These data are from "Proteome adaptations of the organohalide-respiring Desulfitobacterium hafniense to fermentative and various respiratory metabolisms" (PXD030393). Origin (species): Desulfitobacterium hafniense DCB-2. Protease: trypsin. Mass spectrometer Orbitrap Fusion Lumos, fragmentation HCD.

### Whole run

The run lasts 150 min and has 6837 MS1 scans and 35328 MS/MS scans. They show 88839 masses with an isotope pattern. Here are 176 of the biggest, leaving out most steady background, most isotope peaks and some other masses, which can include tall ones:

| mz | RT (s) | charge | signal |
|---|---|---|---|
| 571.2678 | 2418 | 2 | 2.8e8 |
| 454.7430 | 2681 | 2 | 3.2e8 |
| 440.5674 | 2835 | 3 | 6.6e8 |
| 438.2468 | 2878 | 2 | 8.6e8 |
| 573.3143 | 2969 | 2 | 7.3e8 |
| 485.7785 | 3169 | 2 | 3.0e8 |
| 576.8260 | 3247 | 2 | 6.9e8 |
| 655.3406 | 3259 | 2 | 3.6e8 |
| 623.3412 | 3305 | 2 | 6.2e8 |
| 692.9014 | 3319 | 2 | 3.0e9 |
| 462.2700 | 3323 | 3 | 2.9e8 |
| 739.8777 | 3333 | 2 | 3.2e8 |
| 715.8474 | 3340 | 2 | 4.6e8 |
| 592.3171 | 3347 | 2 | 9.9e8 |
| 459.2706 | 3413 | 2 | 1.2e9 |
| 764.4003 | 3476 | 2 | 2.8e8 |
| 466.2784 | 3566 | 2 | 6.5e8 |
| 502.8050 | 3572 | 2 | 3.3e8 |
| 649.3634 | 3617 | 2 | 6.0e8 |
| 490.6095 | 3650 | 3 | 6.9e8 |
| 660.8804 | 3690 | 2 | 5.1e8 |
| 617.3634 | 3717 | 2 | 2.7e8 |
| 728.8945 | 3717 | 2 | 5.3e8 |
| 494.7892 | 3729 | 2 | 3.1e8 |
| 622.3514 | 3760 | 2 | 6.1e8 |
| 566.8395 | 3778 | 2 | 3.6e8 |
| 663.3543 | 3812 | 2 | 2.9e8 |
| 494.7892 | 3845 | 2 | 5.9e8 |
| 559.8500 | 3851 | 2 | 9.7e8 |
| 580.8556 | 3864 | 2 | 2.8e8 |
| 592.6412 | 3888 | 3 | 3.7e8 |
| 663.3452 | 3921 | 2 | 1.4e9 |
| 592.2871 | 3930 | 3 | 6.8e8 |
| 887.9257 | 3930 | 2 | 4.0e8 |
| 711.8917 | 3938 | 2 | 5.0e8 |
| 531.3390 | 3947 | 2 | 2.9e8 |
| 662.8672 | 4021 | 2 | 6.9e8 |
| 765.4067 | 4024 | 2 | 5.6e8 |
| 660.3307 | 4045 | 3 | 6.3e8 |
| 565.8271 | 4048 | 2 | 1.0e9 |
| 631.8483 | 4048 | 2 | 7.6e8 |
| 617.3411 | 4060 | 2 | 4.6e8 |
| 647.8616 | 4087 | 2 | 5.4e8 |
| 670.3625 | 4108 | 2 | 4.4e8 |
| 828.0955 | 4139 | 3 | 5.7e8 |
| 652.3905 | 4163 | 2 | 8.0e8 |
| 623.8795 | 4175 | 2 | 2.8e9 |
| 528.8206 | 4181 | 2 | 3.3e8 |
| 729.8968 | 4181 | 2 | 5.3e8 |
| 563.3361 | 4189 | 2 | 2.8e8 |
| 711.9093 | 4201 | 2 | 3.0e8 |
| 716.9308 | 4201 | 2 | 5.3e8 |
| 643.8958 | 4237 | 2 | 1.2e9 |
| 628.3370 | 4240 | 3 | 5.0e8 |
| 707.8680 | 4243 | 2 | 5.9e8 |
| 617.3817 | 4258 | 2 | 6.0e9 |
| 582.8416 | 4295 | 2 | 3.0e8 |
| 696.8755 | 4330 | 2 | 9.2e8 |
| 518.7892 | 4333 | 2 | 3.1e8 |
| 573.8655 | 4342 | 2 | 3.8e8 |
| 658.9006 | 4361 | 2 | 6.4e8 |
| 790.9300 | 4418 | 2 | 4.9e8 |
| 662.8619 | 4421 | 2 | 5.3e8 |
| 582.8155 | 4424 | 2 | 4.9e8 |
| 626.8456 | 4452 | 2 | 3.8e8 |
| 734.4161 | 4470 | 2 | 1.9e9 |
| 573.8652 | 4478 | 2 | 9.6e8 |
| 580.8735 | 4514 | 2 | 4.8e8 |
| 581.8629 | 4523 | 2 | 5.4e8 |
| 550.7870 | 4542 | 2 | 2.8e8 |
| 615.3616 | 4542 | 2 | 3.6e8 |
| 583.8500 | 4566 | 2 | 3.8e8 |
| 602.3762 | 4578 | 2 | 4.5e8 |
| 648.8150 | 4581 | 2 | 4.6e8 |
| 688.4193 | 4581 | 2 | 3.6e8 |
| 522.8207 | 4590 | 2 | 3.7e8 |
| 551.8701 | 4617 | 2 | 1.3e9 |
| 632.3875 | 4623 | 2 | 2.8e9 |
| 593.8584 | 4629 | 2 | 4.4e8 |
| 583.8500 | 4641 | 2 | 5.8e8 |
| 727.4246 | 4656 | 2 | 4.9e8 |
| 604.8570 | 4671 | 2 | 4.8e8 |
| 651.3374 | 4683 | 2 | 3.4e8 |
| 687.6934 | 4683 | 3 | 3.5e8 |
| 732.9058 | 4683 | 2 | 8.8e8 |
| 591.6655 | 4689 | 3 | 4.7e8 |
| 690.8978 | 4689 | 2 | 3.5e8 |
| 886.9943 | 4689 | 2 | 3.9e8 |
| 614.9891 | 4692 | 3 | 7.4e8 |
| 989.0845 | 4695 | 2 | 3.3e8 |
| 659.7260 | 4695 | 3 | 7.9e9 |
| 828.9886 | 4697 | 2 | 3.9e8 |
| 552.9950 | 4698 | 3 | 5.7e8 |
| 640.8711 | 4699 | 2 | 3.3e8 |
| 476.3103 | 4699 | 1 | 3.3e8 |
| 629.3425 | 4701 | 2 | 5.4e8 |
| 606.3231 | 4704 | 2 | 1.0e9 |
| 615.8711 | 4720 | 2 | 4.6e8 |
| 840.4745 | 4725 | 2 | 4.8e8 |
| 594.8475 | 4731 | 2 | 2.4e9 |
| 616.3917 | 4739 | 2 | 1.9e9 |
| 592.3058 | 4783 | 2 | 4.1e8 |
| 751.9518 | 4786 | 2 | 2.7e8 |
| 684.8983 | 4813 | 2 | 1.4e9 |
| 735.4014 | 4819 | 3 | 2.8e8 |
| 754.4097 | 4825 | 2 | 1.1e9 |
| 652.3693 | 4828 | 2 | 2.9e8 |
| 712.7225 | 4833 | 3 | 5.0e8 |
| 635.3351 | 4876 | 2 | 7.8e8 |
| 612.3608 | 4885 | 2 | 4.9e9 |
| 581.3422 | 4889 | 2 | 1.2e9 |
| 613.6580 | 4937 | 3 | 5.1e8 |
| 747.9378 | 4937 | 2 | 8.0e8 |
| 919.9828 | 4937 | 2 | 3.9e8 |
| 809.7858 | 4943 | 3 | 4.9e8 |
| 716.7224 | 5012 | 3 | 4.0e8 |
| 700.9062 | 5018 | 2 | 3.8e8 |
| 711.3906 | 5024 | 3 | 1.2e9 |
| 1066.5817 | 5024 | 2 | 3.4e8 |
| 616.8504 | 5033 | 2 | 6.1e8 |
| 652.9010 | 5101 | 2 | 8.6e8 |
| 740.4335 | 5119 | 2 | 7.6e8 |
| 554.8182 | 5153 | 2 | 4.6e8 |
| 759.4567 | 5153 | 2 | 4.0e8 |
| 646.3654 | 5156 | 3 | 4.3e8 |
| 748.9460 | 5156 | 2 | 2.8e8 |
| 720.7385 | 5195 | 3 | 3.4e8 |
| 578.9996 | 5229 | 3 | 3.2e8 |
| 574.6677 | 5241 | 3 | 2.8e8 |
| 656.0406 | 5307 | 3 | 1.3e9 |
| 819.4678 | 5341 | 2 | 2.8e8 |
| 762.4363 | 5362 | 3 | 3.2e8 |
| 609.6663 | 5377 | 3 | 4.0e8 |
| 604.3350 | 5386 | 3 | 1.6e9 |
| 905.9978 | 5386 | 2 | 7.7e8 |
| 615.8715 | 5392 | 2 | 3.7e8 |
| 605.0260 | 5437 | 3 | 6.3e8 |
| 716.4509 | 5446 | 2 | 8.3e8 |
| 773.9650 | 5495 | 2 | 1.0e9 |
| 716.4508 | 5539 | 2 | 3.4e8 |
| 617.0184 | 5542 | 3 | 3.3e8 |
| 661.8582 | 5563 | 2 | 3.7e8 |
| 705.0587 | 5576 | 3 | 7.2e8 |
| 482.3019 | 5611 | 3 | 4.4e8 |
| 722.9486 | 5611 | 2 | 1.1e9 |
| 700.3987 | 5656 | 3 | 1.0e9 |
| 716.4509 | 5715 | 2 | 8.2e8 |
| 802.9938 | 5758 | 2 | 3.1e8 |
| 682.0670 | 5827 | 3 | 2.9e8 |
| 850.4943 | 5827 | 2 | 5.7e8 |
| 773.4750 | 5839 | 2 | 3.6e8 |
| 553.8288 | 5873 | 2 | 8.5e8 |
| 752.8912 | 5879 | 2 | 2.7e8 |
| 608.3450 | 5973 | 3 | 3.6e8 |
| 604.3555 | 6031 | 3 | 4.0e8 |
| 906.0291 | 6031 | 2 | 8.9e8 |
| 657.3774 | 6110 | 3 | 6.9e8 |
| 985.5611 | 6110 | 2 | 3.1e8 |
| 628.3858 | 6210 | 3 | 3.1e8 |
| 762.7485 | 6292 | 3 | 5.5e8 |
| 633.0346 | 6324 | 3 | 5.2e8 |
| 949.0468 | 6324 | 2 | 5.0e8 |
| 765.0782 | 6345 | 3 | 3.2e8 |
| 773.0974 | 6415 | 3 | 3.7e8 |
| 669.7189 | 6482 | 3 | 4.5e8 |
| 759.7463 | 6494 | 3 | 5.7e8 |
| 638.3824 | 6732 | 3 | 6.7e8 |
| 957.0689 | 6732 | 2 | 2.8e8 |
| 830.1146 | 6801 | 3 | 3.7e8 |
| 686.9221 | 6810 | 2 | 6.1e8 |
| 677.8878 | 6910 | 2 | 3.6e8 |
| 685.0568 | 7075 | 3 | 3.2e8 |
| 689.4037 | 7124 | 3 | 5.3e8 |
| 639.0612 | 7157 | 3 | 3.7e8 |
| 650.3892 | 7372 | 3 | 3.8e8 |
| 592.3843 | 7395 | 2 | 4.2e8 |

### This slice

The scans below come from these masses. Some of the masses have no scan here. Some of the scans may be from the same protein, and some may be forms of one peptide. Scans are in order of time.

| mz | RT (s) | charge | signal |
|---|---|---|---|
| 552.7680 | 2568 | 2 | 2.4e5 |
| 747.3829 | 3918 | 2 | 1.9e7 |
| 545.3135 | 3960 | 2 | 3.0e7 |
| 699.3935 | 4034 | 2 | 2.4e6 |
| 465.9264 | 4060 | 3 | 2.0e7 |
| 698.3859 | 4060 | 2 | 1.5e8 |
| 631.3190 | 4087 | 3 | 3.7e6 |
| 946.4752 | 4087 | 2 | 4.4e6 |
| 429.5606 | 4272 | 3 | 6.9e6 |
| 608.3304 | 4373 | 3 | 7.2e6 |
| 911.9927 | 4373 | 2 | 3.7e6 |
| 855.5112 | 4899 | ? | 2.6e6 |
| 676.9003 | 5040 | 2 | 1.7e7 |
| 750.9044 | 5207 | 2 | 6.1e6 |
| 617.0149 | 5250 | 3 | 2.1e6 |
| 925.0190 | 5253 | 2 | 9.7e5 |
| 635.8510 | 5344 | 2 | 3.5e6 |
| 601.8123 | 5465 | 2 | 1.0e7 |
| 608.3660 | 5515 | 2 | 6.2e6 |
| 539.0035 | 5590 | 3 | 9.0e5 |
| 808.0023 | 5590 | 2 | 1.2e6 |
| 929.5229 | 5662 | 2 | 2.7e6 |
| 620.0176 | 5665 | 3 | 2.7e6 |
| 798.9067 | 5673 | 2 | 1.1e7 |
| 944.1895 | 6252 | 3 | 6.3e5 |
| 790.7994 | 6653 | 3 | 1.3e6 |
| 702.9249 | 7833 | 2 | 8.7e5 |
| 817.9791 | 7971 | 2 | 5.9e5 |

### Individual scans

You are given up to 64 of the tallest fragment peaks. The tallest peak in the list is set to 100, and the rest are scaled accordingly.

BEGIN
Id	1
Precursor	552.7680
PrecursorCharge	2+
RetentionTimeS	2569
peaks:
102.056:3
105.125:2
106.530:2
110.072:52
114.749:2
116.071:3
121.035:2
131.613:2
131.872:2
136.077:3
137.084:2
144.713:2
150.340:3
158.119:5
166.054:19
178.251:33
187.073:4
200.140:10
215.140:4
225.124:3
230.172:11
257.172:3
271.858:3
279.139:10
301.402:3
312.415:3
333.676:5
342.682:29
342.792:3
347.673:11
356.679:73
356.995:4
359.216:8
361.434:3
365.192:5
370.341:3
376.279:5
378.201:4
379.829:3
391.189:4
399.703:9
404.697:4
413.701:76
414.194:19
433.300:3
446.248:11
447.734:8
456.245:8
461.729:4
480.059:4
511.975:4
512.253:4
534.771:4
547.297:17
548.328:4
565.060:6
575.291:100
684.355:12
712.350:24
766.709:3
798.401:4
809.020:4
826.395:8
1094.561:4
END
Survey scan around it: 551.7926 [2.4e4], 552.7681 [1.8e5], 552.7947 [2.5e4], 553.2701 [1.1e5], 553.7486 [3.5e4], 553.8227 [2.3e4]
Matched peaks:
  575.291 b3
  413.701 b5²⁺
  356.679 b4²⁺
  110.072 imm. H
  712.350 b4
  166.054 y1
  547.297 a3
  684.355 a4
  446.248 b2
  347.673 b4-H2O²⁺
  230.172 whole tag
  279.139 y2
  826.395 b5
  359.216 b1
  404.697 b5-H2O²⁺
  215.140 y2-CH4SO
  461.729 b6-NH3²⁺
  798.401 a5
  102.056 imm. E
Sequence: [TMT6plex]-ESEHNIM[Oxidation] (very likely, 95%)
Protein: Glutamate--tRNA ligase (gltX, Q250Q8)

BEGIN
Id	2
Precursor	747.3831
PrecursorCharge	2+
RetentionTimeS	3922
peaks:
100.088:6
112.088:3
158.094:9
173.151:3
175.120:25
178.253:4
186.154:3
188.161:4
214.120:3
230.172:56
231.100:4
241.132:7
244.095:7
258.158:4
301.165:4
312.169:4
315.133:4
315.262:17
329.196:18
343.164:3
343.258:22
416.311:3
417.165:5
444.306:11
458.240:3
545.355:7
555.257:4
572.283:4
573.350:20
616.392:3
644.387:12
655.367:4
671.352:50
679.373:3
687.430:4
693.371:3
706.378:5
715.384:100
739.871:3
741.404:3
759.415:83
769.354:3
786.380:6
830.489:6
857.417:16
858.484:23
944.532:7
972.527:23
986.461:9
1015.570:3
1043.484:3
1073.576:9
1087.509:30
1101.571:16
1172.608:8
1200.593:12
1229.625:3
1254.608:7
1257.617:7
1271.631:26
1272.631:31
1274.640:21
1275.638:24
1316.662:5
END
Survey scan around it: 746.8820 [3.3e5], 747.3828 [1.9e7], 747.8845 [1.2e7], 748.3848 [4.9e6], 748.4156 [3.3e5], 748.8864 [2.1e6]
Matched peaks:
  715.384 prec-CH4SO²⁺
  759.415 b5
  230.172 whole tag
  671.352 y6-CH4SO
  1087.509 y10-CH4SO
  175.120 y1
  972.527 b7
  858.484 b6
  343.258 b1
  573.350 b3
  329.196 y3-CH4SO
  315.262 a1
  1101.571 b8
  857.417 y8-CH4SO
  644.387 b4
  444.306 b2
  986.461 y9-CH4SO
  158.094 y1-NH3
  1073.576 a8
  1172.608 b9
  944.532 a7
  545.355 a3
  786.380 y7-CH4SO
  830.489 a6
  417.165 internal-TEAD
  572.283 y5-CH4SO
  258.158 y2-CH4SO
  315.133 internal-NEA
  416.311 a2
  112.088 imm. R-NH3
  741.404 b5-H2O
  616.392 a4
  458.240 y4-CH4SO
  343.164 internal-VNE
Sequence: [TMT6plex]-LTEADVNEAM[Oxidation]R (near certain, 99%)
Protein: Signal recognition particle protein (ffh, B8FRL7)

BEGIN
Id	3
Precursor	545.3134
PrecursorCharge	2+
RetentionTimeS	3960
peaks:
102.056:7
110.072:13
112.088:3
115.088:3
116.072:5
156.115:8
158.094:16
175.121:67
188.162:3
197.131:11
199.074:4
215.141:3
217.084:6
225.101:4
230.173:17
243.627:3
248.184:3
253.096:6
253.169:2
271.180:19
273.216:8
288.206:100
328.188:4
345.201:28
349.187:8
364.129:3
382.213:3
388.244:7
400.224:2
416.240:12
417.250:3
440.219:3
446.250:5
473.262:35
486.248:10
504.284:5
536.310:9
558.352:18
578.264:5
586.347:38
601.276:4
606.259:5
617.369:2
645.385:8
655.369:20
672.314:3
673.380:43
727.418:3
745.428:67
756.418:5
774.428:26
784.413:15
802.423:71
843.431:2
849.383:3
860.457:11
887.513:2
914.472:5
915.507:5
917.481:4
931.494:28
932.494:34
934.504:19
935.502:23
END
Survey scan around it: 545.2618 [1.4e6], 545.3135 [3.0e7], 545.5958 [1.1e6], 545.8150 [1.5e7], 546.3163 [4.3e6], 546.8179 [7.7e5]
Matched peaks:
  288.206 y2
  802.423 b6
  175.121 y1
  745.428 y7
  673.380 b5
  586.347 b4
  473.262 b3
  345.201 b1
  774.428 a6
  655.369 b5-H2O
  271.180 y2-NH3
  558.352 a4
  230.173 whole tag
  158.094 y1-NH3
  784.413 b6-H2O
  416.240 b2
  536.310 prec-H2O²⁺
  645.385 a5
  102.056 imm. E
  388.244 a2
  217.084 internal-SE
  504.284 y4
  915.507 b7
  199.074 internal-SE-H2O
  112.088 imm. R-NH3
  727.418 y7-H2O
  417.250 y3
  887.513 a7
  617.369 y5
  400.224 y3-NH3
Sequence: [TMT6plex]-DAGLSEIR (near certain, 99%)
Protein: Radical SAM domain protein (Dhaf_2925, B8FYM5)

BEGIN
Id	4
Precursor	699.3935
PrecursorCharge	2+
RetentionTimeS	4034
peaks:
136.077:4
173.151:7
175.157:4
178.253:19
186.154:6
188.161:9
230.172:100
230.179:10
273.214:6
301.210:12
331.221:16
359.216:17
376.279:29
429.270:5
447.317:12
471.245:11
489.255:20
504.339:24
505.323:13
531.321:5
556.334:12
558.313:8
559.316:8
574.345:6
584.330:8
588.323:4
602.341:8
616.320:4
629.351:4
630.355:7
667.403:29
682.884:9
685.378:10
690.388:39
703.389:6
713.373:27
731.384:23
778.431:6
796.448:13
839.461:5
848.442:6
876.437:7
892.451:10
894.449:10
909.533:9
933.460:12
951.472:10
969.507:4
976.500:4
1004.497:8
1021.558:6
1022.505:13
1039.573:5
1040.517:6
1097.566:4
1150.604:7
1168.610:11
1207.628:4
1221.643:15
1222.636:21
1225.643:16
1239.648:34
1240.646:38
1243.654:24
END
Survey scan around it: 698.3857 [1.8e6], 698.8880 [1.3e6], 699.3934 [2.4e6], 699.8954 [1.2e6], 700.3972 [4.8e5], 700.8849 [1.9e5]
Matched peaks:
  230.172 whole tag
  376.279 y1
  505.323 y2
  301.210 b1
  559.316 b3 iso1
  602.341 y3-H2O
  558.313 b3
  630.355 b4 iso1
  273.214 a1
  429.270 b2
  629.351 b4
Sequence: [TMT6plex]-AQEAFDEK[TMT6plex] via the M+2 peak (likely, 75%)
Protein: Signal recognition particle protein (ffh, B8FRL7), if the peptide is right

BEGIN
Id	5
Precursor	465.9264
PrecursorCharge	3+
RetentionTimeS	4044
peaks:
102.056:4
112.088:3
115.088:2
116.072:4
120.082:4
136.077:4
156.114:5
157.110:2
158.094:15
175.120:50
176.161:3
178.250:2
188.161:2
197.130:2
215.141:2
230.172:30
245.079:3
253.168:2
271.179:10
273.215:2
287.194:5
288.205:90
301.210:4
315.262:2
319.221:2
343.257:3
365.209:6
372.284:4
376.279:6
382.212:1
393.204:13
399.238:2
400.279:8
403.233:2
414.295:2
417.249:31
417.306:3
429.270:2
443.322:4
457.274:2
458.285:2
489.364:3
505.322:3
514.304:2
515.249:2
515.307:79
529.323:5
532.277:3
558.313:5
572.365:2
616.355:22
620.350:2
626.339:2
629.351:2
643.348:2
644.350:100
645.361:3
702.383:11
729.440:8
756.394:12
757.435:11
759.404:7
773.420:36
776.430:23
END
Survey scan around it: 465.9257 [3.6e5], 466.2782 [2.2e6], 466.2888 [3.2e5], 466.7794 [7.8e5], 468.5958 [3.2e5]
Matched peaks:
  230.172 whole tag
  376.279 y1
  558.313 b3
  120.082 imm. F
  301.210 b1
  102.056 imm. E
  505.322 y2
  429.270 b2
  620.350 y3
  629.351 b4
  273.215 a1
  253.168 y2²⁺
Sequence: [TMT6plex]-AQEAFDEK[TMT6plex] (very likely, 90%)
Protein: Signal recognition particle protein (ffh, B8FRL7)

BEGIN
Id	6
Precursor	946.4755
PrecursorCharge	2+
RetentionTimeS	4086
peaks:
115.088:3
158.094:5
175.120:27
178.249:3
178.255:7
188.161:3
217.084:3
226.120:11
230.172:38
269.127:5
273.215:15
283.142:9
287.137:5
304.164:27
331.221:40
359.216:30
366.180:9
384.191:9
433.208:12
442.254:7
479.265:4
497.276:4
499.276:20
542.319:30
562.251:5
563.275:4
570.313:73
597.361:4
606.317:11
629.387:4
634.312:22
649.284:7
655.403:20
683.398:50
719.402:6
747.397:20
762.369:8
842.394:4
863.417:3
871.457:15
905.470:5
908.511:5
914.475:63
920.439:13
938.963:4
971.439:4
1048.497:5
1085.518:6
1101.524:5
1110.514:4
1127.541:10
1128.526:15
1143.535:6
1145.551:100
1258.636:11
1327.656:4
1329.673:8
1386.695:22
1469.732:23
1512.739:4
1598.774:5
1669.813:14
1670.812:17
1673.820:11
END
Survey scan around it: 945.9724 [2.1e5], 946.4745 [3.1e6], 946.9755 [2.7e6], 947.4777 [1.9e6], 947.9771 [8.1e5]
Matched peaks:
  1145.551 y10
  570.313 b4-CH4SO
  914.475 prec-CH4SO²⁺
  683.398 b5-CH4SO
  331.221 a1
  230.172 whole tag
  359.216 b1
  175.120 y1
  304.164 y2
  1469.732 y14-CH4SO
  1386.695 y13
  634.312 b4
  747.397 b5
  499.276 b3-CH4SO
  1128.526 y10-NH3
  920.439 y8
  433.208 y3
  1258.636 y11
  226.120 internal-PQ
  606.317 a4
  1127.541 y10-H2O
  283.142 internal-PQG
  384.191 internal-PQGT
  762.369 y6
  1329.673 y12
  649.284 y5
  442.254 b2-CH4SO
  719.402 a5
  562.251 y4
  158.094 y1-NH3
  1048.497 y9
  908.511 b7-CH4SO
  287.137 y2-NH3
  563.275 b3
  497.276 internal-PQGTL
  863.417 y7
  217.084 internal-SE
Sequence: [TMT6plex]-EM[Oxidation]GAIPQGTLSEEER (near certain, 99%)
Protein: Glutamate--tRNA ligase (gltX, Q250Q8)

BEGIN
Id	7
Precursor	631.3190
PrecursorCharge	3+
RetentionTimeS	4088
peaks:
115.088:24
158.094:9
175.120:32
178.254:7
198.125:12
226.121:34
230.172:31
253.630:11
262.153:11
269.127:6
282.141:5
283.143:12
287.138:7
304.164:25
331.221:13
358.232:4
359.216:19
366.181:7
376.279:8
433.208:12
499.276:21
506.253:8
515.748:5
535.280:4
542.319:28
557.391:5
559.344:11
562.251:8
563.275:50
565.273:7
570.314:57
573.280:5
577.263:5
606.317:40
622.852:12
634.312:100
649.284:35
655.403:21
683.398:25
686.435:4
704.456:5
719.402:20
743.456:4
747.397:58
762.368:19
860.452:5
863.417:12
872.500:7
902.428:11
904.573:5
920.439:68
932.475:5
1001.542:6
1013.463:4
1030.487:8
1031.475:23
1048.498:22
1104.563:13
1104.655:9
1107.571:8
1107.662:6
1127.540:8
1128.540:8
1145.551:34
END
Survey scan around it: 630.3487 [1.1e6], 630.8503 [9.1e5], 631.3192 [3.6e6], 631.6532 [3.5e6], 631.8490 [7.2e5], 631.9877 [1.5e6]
The same neutral mass as scan 6, at another charge and at about the same time. Shared peaks include scan 6's y3, y4, y5, y6, y7, y8, y9 and y10.
Matched peaks:
  634.312 b4
  920.439 y8
  747.397 b5
  570.314 b4-CH4SO
  563.275 b3
  606.317 a4
  649.284 y5
  226.121 internal-PQ
  1145.551 y10
  175.120 y1
  230.172 whole tag
  683.398 b5-CH4SO
  304.164 y2
  1031.475 y9-NH3
  1048.498 y9
  499.276 b3-CH4SO
  719.402 a5
  762.368 y6
  359.216 b1
  331.221 a1
  283.143 internal-PQG
  198.125 internal-PQ-CO
  433.208 y3
  863.417 y7
  902.428 y8-H2O
  158.094 y1-NH3
  562.251 y4
  1128.540 y10-H2O iso1
  1127.540 y10-H2O
  1030.487 y9-H2O
  506.253 b2
  287.138 y2-NH3
  573.280 y10²⁺
  515.748 y9-H2O²⁺
  535.280 a3
Sequence: [TMT6plex]-EM[Oxidation]GAIPQGTLSEEER (near certain, 99%)
Protein: Glutamate--tRNA ligase (gltX, Q250Q8)
Probable co-eluting peptide: [TMT6plex]-TLLEGEESR, charge 2, m/z 631.85; its peaks: y2 262.153, b3 557.391, y5 577.263, b4 686.435, b5 743.456, b6 872.500, y8 932.475, b7 1001.542

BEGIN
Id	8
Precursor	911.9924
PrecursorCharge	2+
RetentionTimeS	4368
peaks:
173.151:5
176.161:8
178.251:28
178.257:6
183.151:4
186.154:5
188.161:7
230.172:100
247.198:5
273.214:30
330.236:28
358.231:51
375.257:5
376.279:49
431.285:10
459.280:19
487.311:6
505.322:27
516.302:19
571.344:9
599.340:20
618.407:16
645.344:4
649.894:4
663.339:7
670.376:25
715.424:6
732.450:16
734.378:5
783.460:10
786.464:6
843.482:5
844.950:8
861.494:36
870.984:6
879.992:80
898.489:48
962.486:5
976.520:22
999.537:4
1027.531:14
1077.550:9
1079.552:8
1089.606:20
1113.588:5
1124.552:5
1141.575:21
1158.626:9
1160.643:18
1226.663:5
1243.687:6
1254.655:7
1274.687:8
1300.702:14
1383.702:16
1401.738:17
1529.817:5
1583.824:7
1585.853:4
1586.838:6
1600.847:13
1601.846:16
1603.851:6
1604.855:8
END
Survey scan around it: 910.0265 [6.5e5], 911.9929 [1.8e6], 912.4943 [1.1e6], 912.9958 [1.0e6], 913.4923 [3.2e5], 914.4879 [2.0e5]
Matched peaks:
  230.172 whole tag
  879.992 prec-CH4SO²⁺
  358.231 b1
  376.279 y1
  898.489 b7-CH4SO
  861.494 y5
  330.236 a1
  505.322 y2
  670.376 b5-CH4SO
  976.520 y6
  1141.575 b9-CH4SO
  1089.606 y7
  599.340 b4-CH4SO
  516.302 b3
  459.280 b2
  1160.643 y8
  1383.702 b11-CH4SO
  618.407 y3
  732.450 y4
  1027.531 b8-CH4SO
  1300.702 y10-CH4SO
  783.460 b6-CH4SO
  431.285 a2
  1254.655 b10-CH4SO
  663.339 b4
  487.311 y2-H2O
  715.424 y4-NH3
  1243.687 y9-CH4SO
  843.482 y5-H2O
  962.486 b7
  734.378 b5
  645.344 y9-H2O²⁺
Sequence: [TMT6plex]-QTGM[Oxidation]ALDENLEK[TMT6plex] (near certain, 99%)
Protein: Radical SAM domain protein (Dhaf_2925, B8FYM5)

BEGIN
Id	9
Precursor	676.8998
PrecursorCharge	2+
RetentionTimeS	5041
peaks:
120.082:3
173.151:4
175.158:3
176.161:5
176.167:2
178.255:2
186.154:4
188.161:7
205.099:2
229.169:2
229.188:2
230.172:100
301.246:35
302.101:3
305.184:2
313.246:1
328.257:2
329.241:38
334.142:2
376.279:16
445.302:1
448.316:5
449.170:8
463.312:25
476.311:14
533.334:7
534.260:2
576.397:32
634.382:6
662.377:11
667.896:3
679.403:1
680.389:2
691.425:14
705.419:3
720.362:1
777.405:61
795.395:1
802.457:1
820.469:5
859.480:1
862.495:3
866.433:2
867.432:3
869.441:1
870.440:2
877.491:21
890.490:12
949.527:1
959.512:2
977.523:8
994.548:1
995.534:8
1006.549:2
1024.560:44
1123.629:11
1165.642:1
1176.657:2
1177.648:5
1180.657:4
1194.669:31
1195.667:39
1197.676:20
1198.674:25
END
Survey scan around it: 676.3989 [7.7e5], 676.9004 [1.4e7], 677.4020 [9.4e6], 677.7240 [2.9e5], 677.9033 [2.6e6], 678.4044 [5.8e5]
Matched peaks:
  230.172 whole tag
  777.405 b5
  1024.560 y7
  329.241 b1
  301.246 a1
  576.397 y3
  463.312 y2
  877.491 y6
  376.279 y1
  476.311 b2
  691.425 y4
  890.490 b6
  662.377 b4
  449.170 internal-FGED
  977.523 b7
  533.334 b3
  634.382 a4
  820.469 y5
  448.316 a2
  667.896 prec-H2O²⁺
  862.495 a6
  120.082 imm. F
  302.101 internal-GED
  1006.549 y7-H2O
  334.142 internal-FGE
  205.099 internal-FG
  959.512 b7-H2O
  949.527 a7
  859.480 y6-H2O
  802.457 y5-H2O
  445.302 y2-H2O
Sequence: [TMT6plex]-VFGEDISK[TMT6plex] (near certain, 99%)
Protein: Radical SAM domain protein (Dhaf_2925, B8FYM5)

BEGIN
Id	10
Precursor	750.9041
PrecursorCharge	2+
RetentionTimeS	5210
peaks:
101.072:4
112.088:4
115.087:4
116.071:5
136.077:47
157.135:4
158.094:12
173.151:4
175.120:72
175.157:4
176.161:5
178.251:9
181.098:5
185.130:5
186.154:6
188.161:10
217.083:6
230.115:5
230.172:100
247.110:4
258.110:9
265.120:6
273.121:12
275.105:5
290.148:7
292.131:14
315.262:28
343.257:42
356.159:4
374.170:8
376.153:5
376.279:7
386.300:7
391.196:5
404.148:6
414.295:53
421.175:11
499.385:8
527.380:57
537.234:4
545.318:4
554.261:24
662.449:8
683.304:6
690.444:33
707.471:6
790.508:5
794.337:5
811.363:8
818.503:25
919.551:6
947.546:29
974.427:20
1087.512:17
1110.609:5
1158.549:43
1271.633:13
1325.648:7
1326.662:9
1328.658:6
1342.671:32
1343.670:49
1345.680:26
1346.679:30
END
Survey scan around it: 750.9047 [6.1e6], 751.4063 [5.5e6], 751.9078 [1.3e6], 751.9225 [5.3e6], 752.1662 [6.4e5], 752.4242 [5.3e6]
Matched peaks:
  230.172 whole tag
  175.120 y1
  527.380 b3
  414.295 b2
  136.077 imm. Y
  1158.549 y9
  343.257 b1
  690.444 b4
  947.546 b6
  315.262 a1
  818.503 b5
  554.261 y4
  974.427 y7
  1087.512 y8
  292.131 internal-YQ
  273.121 y2-NH3
  158.094 y1-NH3
  421.175 internal-YQE
  258.110 internal-QE
  374.170 y3-NH3
  811.363 y6
  662.449 a4
  499.385 a3
  386.300 a2
  290.148 y2
  919.551 a6
  217.083 internal-TD
  265.120 internal-YT
  683.304 y5
  790.508 a5
  185.130 internal-AL
  794.337 y6-NH3
  230.115 internal-QE-CO
  1110.609 b7
  391.196 y3
  537.234 y4-NH3
  101.072 imm. Q
  157.135 internal-AL-CO
  112.088 imm. R-NH3
  247.110 internal-YT-H2O
Sequence: [TMT6plex]-LALYQEYTDR (near certain, 99%)
Protein: Glutamate--tRNA ligase (gltX, Q250Q8)

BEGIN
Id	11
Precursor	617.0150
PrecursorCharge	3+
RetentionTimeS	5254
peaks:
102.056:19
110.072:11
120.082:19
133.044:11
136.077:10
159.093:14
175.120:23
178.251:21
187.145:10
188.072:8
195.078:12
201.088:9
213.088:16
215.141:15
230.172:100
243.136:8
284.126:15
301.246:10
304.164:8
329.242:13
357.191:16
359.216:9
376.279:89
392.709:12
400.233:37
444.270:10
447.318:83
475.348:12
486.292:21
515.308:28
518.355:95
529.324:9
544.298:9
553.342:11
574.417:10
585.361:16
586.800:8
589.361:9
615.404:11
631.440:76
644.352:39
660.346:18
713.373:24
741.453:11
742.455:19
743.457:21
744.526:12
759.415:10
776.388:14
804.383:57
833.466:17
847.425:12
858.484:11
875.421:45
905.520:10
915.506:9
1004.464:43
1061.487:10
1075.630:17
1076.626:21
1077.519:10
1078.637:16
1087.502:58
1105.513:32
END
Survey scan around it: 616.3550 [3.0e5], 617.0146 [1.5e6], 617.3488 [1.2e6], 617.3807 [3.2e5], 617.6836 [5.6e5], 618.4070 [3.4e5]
Matched peaks:
  230.172 whole tag
  518.355 y3
  376.279 y1
  447.318 y2
  631.440 y4
  1087.502 b8-H2O
  804.383 b5
  875.421 b6
  1004.464 b7
  644.352 b4
  1105.513 b8
  515.308 b3
  102.056 imm. E
  215.141 internal-TI
  776.388 a5
  329.242 b1
  744.526 y5
  847.425 a6
  133.044 imm. C(cam)
  301.246 a1
  187.145 internal-TI-CO
  1077.519 a8
  201.088 internal-AE
Sequence: [TMT6plex]-VGEEC[Carbamidomethyl]AETIIAAK[TMT6plex] (near certain, 99%)
Protein: Histidine biosynthesis bifunctional protein HisIE (hisI, B8FP25)

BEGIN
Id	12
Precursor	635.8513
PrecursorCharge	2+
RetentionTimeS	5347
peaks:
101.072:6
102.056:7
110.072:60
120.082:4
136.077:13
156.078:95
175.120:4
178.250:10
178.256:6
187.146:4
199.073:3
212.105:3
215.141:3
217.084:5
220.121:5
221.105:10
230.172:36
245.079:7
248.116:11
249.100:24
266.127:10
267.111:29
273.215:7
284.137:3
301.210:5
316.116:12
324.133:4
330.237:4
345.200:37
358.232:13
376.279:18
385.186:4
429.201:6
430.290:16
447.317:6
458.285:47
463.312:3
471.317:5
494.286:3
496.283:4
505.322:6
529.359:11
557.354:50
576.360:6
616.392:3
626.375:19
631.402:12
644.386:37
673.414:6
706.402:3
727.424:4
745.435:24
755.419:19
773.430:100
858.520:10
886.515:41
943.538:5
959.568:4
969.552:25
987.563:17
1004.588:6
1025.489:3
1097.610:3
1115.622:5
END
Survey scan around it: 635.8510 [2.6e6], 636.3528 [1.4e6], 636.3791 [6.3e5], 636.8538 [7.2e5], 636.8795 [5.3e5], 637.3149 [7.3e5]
Matched peaks:
  773.430 b5
  156.078 y1
  110.072 imm. H
  557.354 b3
  458.285 b2
  886.515 b6
  644.386 b4
  345.200 b1
  230.172 whole tag
  267.111 y2-NH3
  969.552 b7-H2O
  745.435 a5
  626.375 b4-H2O
  755.419 b5-H2O
  987.563 b7
  430.290 a2
  529.359 a3
  266.127 y2-H2O
  858.520 a6
  102.056 imm. E
  101.072 imm. Q
  217.084 internal-SE
  1115.622 b8
  959.568 a7
  385.186 y3
  187.146 internal-LT-CO
  199.073 internal-SE-H2O
  616.392 a4
  284.137 y2
  215.141 internal-LT
  1097.610 b8-H2O
Sequence: [TMT6plex]-DLVSELTQH (near certain, 99%)
Protein: Radical SAM domain protein (Dhaf_2925, B8FYM5)

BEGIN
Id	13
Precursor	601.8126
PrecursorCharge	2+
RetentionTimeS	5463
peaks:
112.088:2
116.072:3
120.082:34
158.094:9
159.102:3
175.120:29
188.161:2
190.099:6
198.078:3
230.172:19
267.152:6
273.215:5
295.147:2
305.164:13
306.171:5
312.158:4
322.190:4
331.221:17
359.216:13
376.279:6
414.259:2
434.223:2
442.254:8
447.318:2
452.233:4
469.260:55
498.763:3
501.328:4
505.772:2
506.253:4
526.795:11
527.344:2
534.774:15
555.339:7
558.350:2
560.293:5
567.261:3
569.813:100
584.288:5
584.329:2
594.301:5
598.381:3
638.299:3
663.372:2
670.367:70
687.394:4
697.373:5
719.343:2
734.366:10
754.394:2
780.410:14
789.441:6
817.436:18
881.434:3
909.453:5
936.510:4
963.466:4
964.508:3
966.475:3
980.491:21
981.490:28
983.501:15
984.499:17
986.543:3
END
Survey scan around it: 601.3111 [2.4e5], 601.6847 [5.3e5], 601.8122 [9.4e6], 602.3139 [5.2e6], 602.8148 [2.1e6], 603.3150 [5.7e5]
Matched peaks:
  569.813 prec-CH4SO²⁺
  670.367 b4-CH4SO
  469.260 y3
  120.082 imm. F
  175.120 y1
  230.172 whole tag
  817.436 b5-CH4SO
  331.221 a1
  780.410 y6-CH4SO
  359.216 b1
  305.164 y2-NH3
  734.366 b4
  158.094 y1-NH3
  442.254 b2-CH4SO
  555.339 b3-CH4SO
  697.373 y5
  584.288 y4
  452.233 y3-NH3
  322.190 y2
  506.253 b2
  881.434 b5
  567.261 y4-NH3
  964.508 b6-CH4SO
  112.088 imm. R-NH3
Sequence: [TMT6plex]-EM[Oxidation]LDFFR (near certain, 99%)
Protein: Radical SAM domain protein (Dhaf_2925, B8FYM5)

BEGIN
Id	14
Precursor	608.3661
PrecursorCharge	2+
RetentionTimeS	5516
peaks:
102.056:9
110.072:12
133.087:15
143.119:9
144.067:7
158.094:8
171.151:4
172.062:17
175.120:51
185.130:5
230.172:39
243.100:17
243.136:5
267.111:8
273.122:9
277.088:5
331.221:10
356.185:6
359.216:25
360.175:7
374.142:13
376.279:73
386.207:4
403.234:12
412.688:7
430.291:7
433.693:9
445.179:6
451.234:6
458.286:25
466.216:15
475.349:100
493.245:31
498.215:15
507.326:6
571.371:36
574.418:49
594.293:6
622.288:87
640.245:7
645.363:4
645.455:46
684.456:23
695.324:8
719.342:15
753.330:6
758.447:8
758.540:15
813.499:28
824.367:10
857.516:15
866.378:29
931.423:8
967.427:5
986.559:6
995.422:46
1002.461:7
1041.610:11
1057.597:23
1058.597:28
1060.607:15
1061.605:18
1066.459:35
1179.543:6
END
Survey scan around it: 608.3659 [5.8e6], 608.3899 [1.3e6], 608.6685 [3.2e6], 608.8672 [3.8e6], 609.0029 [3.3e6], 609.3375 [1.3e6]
Matched peaks:
  175.120 y1
  230.172 whole tag
  571.371 b3
  813.499 b5
  458.286 b2
  359.216 b1
  684.456 b4
  857.516 y7
  403.234 y3
  1041.610 b7
  331.221 a1
  102.056 imm. E
  273.122 y2-NH3
  158.094 y1-NH3
  758.447 y6
  430.291 a2
  386.207 y3-NH3
  645.363 y5
Sequence: [TMT6plex]-EVLLELDR (near certain, 99%)
Protein: Radical SAM domain protein (Dhaf_2925, B8FYM5)

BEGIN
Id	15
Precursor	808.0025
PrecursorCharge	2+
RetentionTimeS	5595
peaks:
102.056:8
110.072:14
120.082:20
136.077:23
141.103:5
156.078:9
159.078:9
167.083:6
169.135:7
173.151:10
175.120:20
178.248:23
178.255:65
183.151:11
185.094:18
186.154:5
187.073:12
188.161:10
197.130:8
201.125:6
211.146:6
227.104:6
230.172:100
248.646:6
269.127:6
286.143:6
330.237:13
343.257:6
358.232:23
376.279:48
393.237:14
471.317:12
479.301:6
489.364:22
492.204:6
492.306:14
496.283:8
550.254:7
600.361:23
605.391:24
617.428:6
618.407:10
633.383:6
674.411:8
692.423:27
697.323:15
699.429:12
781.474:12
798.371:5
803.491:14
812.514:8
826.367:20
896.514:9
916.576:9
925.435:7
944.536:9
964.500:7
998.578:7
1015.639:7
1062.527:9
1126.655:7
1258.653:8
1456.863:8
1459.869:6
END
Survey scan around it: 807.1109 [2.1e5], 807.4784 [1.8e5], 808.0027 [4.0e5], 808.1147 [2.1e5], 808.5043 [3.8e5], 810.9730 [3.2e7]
Matched peaks:
  230.172 whole tag
  376.279 y1
  600.361 b3
  358.232 b1
  489.364 y2
  803.491 y5
  330.237 a1
  699.429 b4
  471.317 b2
  916.576 y6
  812.514 b5
  102.056 imm. E
  998.578 b7
  1015.639 y7
  617.428 y3
Sequence: [TMT6plex]-QLEVLGEQIK[TMT6plex] (near certain, 99%)
Protein: Signal recognition particle protein (ffh, B8FRL7)

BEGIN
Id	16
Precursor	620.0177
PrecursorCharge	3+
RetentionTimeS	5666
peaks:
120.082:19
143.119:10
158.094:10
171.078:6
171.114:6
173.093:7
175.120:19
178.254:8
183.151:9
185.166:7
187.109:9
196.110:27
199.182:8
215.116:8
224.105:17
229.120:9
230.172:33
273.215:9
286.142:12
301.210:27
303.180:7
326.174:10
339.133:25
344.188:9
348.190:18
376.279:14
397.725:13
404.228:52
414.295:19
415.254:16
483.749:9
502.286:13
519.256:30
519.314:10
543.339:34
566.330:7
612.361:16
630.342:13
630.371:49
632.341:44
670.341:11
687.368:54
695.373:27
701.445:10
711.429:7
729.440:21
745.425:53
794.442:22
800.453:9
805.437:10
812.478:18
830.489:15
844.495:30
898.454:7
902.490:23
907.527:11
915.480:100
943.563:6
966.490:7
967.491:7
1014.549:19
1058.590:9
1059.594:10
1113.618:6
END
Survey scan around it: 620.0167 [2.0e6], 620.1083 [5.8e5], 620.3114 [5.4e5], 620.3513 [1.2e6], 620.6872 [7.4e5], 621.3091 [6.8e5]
Matched peaks:
  915.480 b7
  687.368 b5
  745.425 y7
  404.228 y4
  632.341 y6
  230.172 whole tag
  844.495 y8
  519.256 y5
  301.210 b1
  1014.549 b8
  175.120 y1
  415.254 b2
  502.286 b3
  630.342 b4
  286.142 internal-GLD
  670.341 b5-NH3
  158.094 y1-NH3
  143.119 internal-GL-CO
  1059.594 y10 iso1
  800.453 b6
  273.215 a1
  1058.590 y10
  229.120 internal-LD
  215.116 y2-NH3
  173.093 internal-TA
  898.454 b7-NH3
  303.180 y3
  943.563 y9
  1113.618 b9
  171.114 internal-GL
Sequence: [TMT6plex]-ANSQGLDVVIIDTAGR (near certain, 99%)
Protein: Signal recognition particle protein (ffh, B8FRL7)

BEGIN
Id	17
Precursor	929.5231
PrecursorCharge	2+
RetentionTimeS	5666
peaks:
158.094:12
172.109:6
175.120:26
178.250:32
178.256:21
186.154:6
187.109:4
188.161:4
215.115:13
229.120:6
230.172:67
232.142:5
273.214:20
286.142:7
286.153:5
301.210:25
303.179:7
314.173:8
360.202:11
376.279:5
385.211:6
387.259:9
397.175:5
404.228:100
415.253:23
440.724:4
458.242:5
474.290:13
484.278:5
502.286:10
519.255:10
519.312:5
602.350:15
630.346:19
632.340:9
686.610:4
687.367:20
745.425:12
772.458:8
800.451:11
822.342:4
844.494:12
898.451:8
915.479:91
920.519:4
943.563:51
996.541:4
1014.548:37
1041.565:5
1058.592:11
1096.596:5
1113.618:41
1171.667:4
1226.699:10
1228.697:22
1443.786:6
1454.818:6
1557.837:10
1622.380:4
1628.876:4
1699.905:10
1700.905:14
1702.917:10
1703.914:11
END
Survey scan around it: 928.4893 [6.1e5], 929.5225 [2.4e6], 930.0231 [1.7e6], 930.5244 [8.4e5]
The same neutral mass as scan 16, at another charge and at about the same time. Recurring here: scan 16's y3, y4, y5, y6, y7, y8, y9 and y10.
Matched peaks:
  404.228 y4
  915.479 b7
  230.172 whole tag
  943.563 y9
  1113.618 b9
  1014.548 b8
  175.120 y1
  301.210 b1
  415.253 b2
  1228.697 y12
  273.214 a1
  687.367 b5
  630.346 b4
  602.350 a4
  474.290 a3
  215.115 y2-NH3
  844.494 y8
  158.094 y1-NH3
  745.425 y7
  800.451 b6
  1058.592 y10
  1557.837 y15
  519.255 y5
  1226.699 b10
  502.286 b3
  387.259 a2
  632.340 y6
  898.451 b7-NH3
  772.458 a6
  314.173 internal-DVV
  303.179 y3
  286.142 internal-GLD
  385.211 internal-GLDV
  1454.818 b12
  229.120 internal-LD
  1443.786 y14
  484.278 b3-H2O
  232.142 y2
  1096.596 b9-NH3
  1041.565 y10-NH3
  286.153 y3-NH3
  1171.667 y11
  920.519 prec-H2O²⁺
  996.541 b8-H2O
Sequence: [TMT6plex]-ANSQGLDVVIIDTAGR (near certain, 99%)
Protein: Signal recognition particle protein (ffh, B8FRL7)

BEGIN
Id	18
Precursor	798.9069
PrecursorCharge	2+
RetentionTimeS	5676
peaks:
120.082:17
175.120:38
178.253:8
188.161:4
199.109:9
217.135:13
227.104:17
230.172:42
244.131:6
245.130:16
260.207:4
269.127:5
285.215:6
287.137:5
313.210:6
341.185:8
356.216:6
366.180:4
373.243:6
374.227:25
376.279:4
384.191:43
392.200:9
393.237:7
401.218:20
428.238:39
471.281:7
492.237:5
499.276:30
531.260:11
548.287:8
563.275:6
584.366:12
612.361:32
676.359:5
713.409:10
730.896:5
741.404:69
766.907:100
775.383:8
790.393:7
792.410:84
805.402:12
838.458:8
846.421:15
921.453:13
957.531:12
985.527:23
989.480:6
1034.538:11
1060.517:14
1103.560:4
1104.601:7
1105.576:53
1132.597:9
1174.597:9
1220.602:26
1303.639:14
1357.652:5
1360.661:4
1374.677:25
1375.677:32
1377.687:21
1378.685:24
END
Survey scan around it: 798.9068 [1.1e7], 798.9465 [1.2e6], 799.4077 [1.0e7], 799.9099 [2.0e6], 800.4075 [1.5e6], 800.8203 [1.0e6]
Matched peaks:
  766.907 prec-CH4SO²⁺
  792.410 y6
  741.404 b5-CH4SO
  1105.576 y9
  384.191 y3-NH3
  230.172 whole tag
  428.238 b2-CH4SO
  175.120 y1
  612.361 b4-CH4SO
  499.276 b3-CH4SO
  1220.602 y10
  985.527 b7-CH4SO
  401.218 y3
  120.082 imm. F
  921.453 y7
  805.402 b5
  531.260 y4-NH3
  1034.538 y8
  1132.597 b8-CH4SO
  392.200 internal-PFF
  548.287 y4
  775.383 y6-NH3
  838.458 b6-CH4SO
  790.393 prec-NH3²⁺
  563.275 b3
  676.359 b4
  492.237 b2
  287.137 y2-NH3
Sequence: [TMT6plex]-M[Oxidation]DAIEPFFPER (near certain, 99%)
Protein: Signal recognition particle protein (ffh, B8FRL7)

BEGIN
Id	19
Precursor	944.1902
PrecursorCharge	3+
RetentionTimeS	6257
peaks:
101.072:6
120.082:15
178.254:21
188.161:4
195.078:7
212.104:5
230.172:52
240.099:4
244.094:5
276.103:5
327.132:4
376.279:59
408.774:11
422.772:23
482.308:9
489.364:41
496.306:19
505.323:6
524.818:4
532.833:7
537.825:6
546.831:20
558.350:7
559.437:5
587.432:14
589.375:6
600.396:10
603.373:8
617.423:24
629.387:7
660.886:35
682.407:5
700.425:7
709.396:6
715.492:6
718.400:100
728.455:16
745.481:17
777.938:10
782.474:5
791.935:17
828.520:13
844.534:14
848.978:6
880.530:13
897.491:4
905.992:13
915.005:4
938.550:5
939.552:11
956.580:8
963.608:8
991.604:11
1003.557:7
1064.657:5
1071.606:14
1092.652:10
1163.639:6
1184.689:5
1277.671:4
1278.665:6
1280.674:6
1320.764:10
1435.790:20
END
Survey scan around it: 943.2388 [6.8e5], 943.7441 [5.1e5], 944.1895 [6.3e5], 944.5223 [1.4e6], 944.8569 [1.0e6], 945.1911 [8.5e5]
Matched peaks:
  718.400 b8²⁺
  376.279 y1
  230.172 whole tag
  489.364 y2
  660.886 b7²⁺
  617.423 y3
  422.772 b3²⁺
  546.831 b5²⁺
  1435.790 b8
  496.306 b4²⁺
  791.935 b9²⁺
  745.481 y4
  728.455 y4-NH3
  120.082 imm. F
  844.534 b3
  587.432 b1
  1071.606 y7-CH4SO
  905.992 b11²⁺
  828.520 y5-CH4SO
  991.604 b4
  1092.652 b5
  600.396 y3-NH3
  1320.764 b7
  603.373 b6²⁺
  963.608 a4
  956.580 y6-CH4SO
  1003.557 y6-NH3
  709.396 b8-H2O²⁺
  101.072 imm. Q
  537.825 b5-H2O²⁺
  715.492 b2
  276.103 internal-QM[Oxidation]
  559.437 a1
  244.094 internal-DQ
  1184.689 y8-CH4SO
  1064.657 a5
Sequence: [TMT6plex]-K[TMT6plex]QEFTLDDFLDQM[Oxidation]QQLK[TMT6plex] (near certain, 99%)
Protein: Signal recognition particle protein (ffh, B8FRL7)

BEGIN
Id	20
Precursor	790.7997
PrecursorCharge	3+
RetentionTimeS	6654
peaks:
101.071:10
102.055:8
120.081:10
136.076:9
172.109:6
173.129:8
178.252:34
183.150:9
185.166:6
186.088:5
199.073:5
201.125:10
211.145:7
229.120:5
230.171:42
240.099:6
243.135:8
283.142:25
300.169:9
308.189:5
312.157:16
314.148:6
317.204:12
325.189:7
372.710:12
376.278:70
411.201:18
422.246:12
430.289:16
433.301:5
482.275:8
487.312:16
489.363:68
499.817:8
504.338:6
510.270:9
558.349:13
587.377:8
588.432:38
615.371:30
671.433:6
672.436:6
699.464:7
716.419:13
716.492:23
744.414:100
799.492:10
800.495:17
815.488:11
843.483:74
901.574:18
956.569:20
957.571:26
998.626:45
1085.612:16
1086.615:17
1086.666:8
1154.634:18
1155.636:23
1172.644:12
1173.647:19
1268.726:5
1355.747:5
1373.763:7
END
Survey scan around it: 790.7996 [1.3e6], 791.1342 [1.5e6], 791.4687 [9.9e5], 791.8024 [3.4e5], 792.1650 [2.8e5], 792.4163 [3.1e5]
Matched peaks:
  744.414 b5
  843.483 b6
  376.278 y1
  489.363 y2
  998.626 y7
  230.171 whole tag
  588.432 y3
  615.371 b4
  283.142 internal-PGQ
  1155.636 b9-H2O iso1
  716.492 y4
  956.569 b7
  901.574 y6
  411.201 internal-PGQQ
  1154.634 b9-H2O
  1086.615 b8 iso1
  1085.612 b8
  430.289 b2
  487.312 b3
  716.419 a5
  317.204 b1
  1172.644 b9
  815.488 a6
  101.071 imm. Q
  201.125 internal-SL
  510.270 internal-PGQQV
  173.129 internal-SL-CO
  102.055 imm. E
  243.135 internal-LE
  587.377 a4
  499.817 y7²⁺
  699.464 y4-NH3
  314.148 internal-GQQ
  186.088 internal-GQ
  229.120 internal-EV
  1355.747 b11-NH3
Sequence: [TMT6plex]-SIGQEVLESLSPGQQVIK[TMT6plex] (near certain, 99%)
Protein: Signal recognition particle protein (ffh, B8FRL7)

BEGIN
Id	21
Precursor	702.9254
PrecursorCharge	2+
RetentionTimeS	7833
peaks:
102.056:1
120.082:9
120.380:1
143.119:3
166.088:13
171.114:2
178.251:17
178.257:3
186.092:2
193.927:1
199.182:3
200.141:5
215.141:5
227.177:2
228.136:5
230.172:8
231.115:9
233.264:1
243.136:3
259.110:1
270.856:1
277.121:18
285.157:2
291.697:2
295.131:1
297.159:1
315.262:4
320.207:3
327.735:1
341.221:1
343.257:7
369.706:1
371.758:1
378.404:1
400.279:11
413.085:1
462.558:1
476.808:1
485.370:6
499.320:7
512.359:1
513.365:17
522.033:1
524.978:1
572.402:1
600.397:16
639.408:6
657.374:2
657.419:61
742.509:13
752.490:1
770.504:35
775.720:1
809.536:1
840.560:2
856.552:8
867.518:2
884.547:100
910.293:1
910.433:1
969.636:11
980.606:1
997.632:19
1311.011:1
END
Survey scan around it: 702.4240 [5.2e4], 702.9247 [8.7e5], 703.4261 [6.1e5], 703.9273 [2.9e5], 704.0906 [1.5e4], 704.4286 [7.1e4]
Matched peaks:
  884.547 b7
  657.419 b5
  770.504 b6
  997.632 b8
  277.121 y2-H2O
  513.365 b3
  600.397 b4
  742.509 a6
  166.088 y1
  400.279 b2
  969.636 a8
  120.082 imm. F
  856.552 a7
  230.172 whole tag
  343.257 b1
  485.370 a3
  639.408 b5-H2O
  215.141 internal-LE-CO
  200.141 internal-IN-CO
  228.136 internal-IN
  315.262 a1
  243.136 internal-LE
  143.119 internal-GI-CO
  199.182 internal-LL-CO
  867.518 b7-NH3
  171.114 internal-GI
  227.177 internal-LL
  285.157 internal-GIN
  341.221 internal-INL
  102.056 imm. E
  572.402 a4
  980.606 b8-NH3
  752.490 b6-H2O
  295.131 y2
Sequence: [TMT6plex]-IGISGINLLEF (near certain, 99%)
Protein: Radical SAM domain protein (Dhaf_2925, B8FYM5)

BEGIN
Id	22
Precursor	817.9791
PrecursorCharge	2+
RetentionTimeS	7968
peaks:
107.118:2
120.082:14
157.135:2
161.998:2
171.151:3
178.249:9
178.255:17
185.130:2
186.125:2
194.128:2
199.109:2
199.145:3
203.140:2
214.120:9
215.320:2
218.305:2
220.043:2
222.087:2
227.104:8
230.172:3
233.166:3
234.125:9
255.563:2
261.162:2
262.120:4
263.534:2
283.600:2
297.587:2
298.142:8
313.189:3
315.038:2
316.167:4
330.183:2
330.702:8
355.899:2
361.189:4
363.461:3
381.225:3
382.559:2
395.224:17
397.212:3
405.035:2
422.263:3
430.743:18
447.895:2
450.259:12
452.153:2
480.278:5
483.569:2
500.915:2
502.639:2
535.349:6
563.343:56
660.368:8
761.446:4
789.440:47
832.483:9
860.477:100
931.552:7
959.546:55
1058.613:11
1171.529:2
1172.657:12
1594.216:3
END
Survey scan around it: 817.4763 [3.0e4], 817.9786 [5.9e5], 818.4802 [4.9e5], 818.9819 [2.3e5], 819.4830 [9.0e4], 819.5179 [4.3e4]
Matched peaks:
  860.477 b6
  563.343 b3
  959.546 b7
  789.440 b5
  120.082 imm. F
  450.259 b2
  1172.657 b9
  1058.613 b8
  214.120 internal-VN
  832.483 a6
  234.125 internal-NF-CO
  227.104 internal-PE
  298.142 internal-PEA
  931.552 a7
  535.349 a3
  761.446 a5
  262.120 internal-NF
  361.189 internal-VNF
  422.263 a2
  233.166 internal-FI-CO
  171.151 internal-VV-CO
  230.172 whole tag
  313.189 internal-VVN
  397.212 internal-PEAV
  199.145 internal-VV
  203.140 y2
  261.162 internal-FI
  186.125 internal-VN-CO
  199.109 internal-PE-CO
  185.130 y2-H2O
Sequence: [TMT6plex]-GYLPEAVVNFIAL (near certain, 99%)
Protein: Glutamate--tRNA ligase (gltX, Q250Q8)

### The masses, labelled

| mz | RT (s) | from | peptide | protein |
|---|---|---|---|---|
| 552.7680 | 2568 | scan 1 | [TMT6plex]-ESEHNIM[Oxidation] | gltX |
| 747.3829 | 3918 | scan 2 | [TMT6plex]-LTEADVNEAM[Oxidation]R | ffh |
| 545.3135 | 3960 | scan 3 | [TMT6plex]-DAGLSEIR | Radical SAM domain protein (B8FYM5) |
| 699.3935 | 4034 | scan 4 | [TMT6plex]-AQEAFDEK[TMT6plex] via the M+2 peak (uncertain) | ffh, if the peptide is right |
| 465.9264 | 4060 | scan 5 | [TMT6plex]-AQEAFDEK[TMT6plex] | ffh |
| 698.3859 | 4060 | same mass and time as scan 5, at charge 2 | [TMT6plex]-AQEAFDEK[TMT6plex] | ffh |
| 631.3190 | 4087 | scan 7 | [TMT6plex]-EM[Oxidation]GAIPQGTLSEEER | gltX |
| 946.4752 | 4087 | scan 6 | [TMT6plex]-EM[Oxidation]GAIPQGTLSEEER | gltX |
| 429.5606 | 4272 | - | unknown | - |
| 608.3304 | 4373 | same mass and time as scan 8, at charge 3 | [TMT6plex]-QTGM[Oxidation]ALDENLEK[TMT6plex] | Radical SAM domain protein (B8FYM5) |
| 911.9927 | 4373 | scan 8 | [TMT6plex]-QTGM[Oxidation]ALDENLEK[TMT6plex] | Radical SAM domain protein (B8FYM5) |
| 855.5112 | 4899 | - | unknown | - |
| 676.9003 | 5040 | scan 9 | [TMT6plex]-VFGEDISK[TMT6plex] | Radical SAM domain protein (B8FYM5) |
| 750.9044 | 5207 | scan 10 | [TMT6plex]-LALYQEYTDR | gltX |
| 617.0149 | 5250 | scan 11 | [TMT6plex]-VGEEC[Carbamidomethyl]AETIIAAK[TMT6plex] | hisI |
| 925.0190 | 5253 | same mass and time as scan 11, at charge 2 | [TMT6plex]-VGEEC[Carbamidomethyl]AETIIAAK[TMT6plex] | hisI |
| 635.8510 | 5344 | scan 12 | [TMT6plex]-DLVSELTQH | Radical SAM domain protein (B8FYM5) |
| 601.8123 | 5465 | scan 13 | [TMT6plex]-EM[Oxidation]LDFFR | Radical SAM domain protein (B8FYM5) |
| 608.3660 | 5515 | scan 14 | [TMT6plex]-EVLLELDR | Radical SAM domain protein (B8FYM5) |
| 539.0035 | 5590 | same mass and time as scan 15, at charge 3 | [TMT6plex]-QLEVLGEQIK[TMT6plex] | ffh |
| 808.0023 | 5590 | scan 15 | [TMT6plex]-QLEVLGEQIK[TMT6plex] | ffh |
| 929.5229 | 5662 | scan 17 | [TMT6plex]-ANSQGLDVVIIDTAGR | ffh |
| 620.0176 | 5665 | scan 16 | [TMT6plex]-ANSQGLDVVIIDTAGR | ffh |
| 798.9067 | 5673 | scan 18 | [TMT6plex]-M[Oxidation]DAIEPFFPER | ffh |
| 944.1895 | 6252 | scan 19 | [TMT6plex]-K[TMT6plex]QEFTLDDFLDQM[Oxidation]QQLK[TMT6plex] | ffh |
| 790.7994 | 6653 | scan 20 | [TMT6plex]-SIGQEVLESLSPGQQVIK[TMT6plex] | ffh |
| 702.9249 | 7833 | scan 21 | [TMT6plex]-IGISGINLLEF | Radical SAM domain protein (B8FYM5) |
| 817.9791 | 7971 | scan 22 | [TMT6plex]-GYLPEAVVNFIAL | gltX |

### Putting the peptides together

- Scans 1, 6, 7, 10 and 22: 4 peptides of Glutamate--tRNA ligase (gltX, Q250Q8). These scans cover residues 51-57, 86-95, 266-278 and 342-356 of its 488 residues.
- Scans 2, 5, 15, 16, 17, 18, 19 and 20: 7 peptides of Signal recognition particle protein (ffh, B8FRL7). These scans cover residues 22-32, 59-76, 146-155, 177-192, 277-287, 305-312 and 323-339 of its 453 residues. Scan 4 may belong here too.
- Scans 3, 8, 9, 12, 13, 14 and 21: 7 peptides of Radical SAM domain protein (Dhaf_2925, B8FYM5). These scans cover residues 38-49, 123-131, 154-160, 190-197, 242-260 and 359-366 of its 440 residues.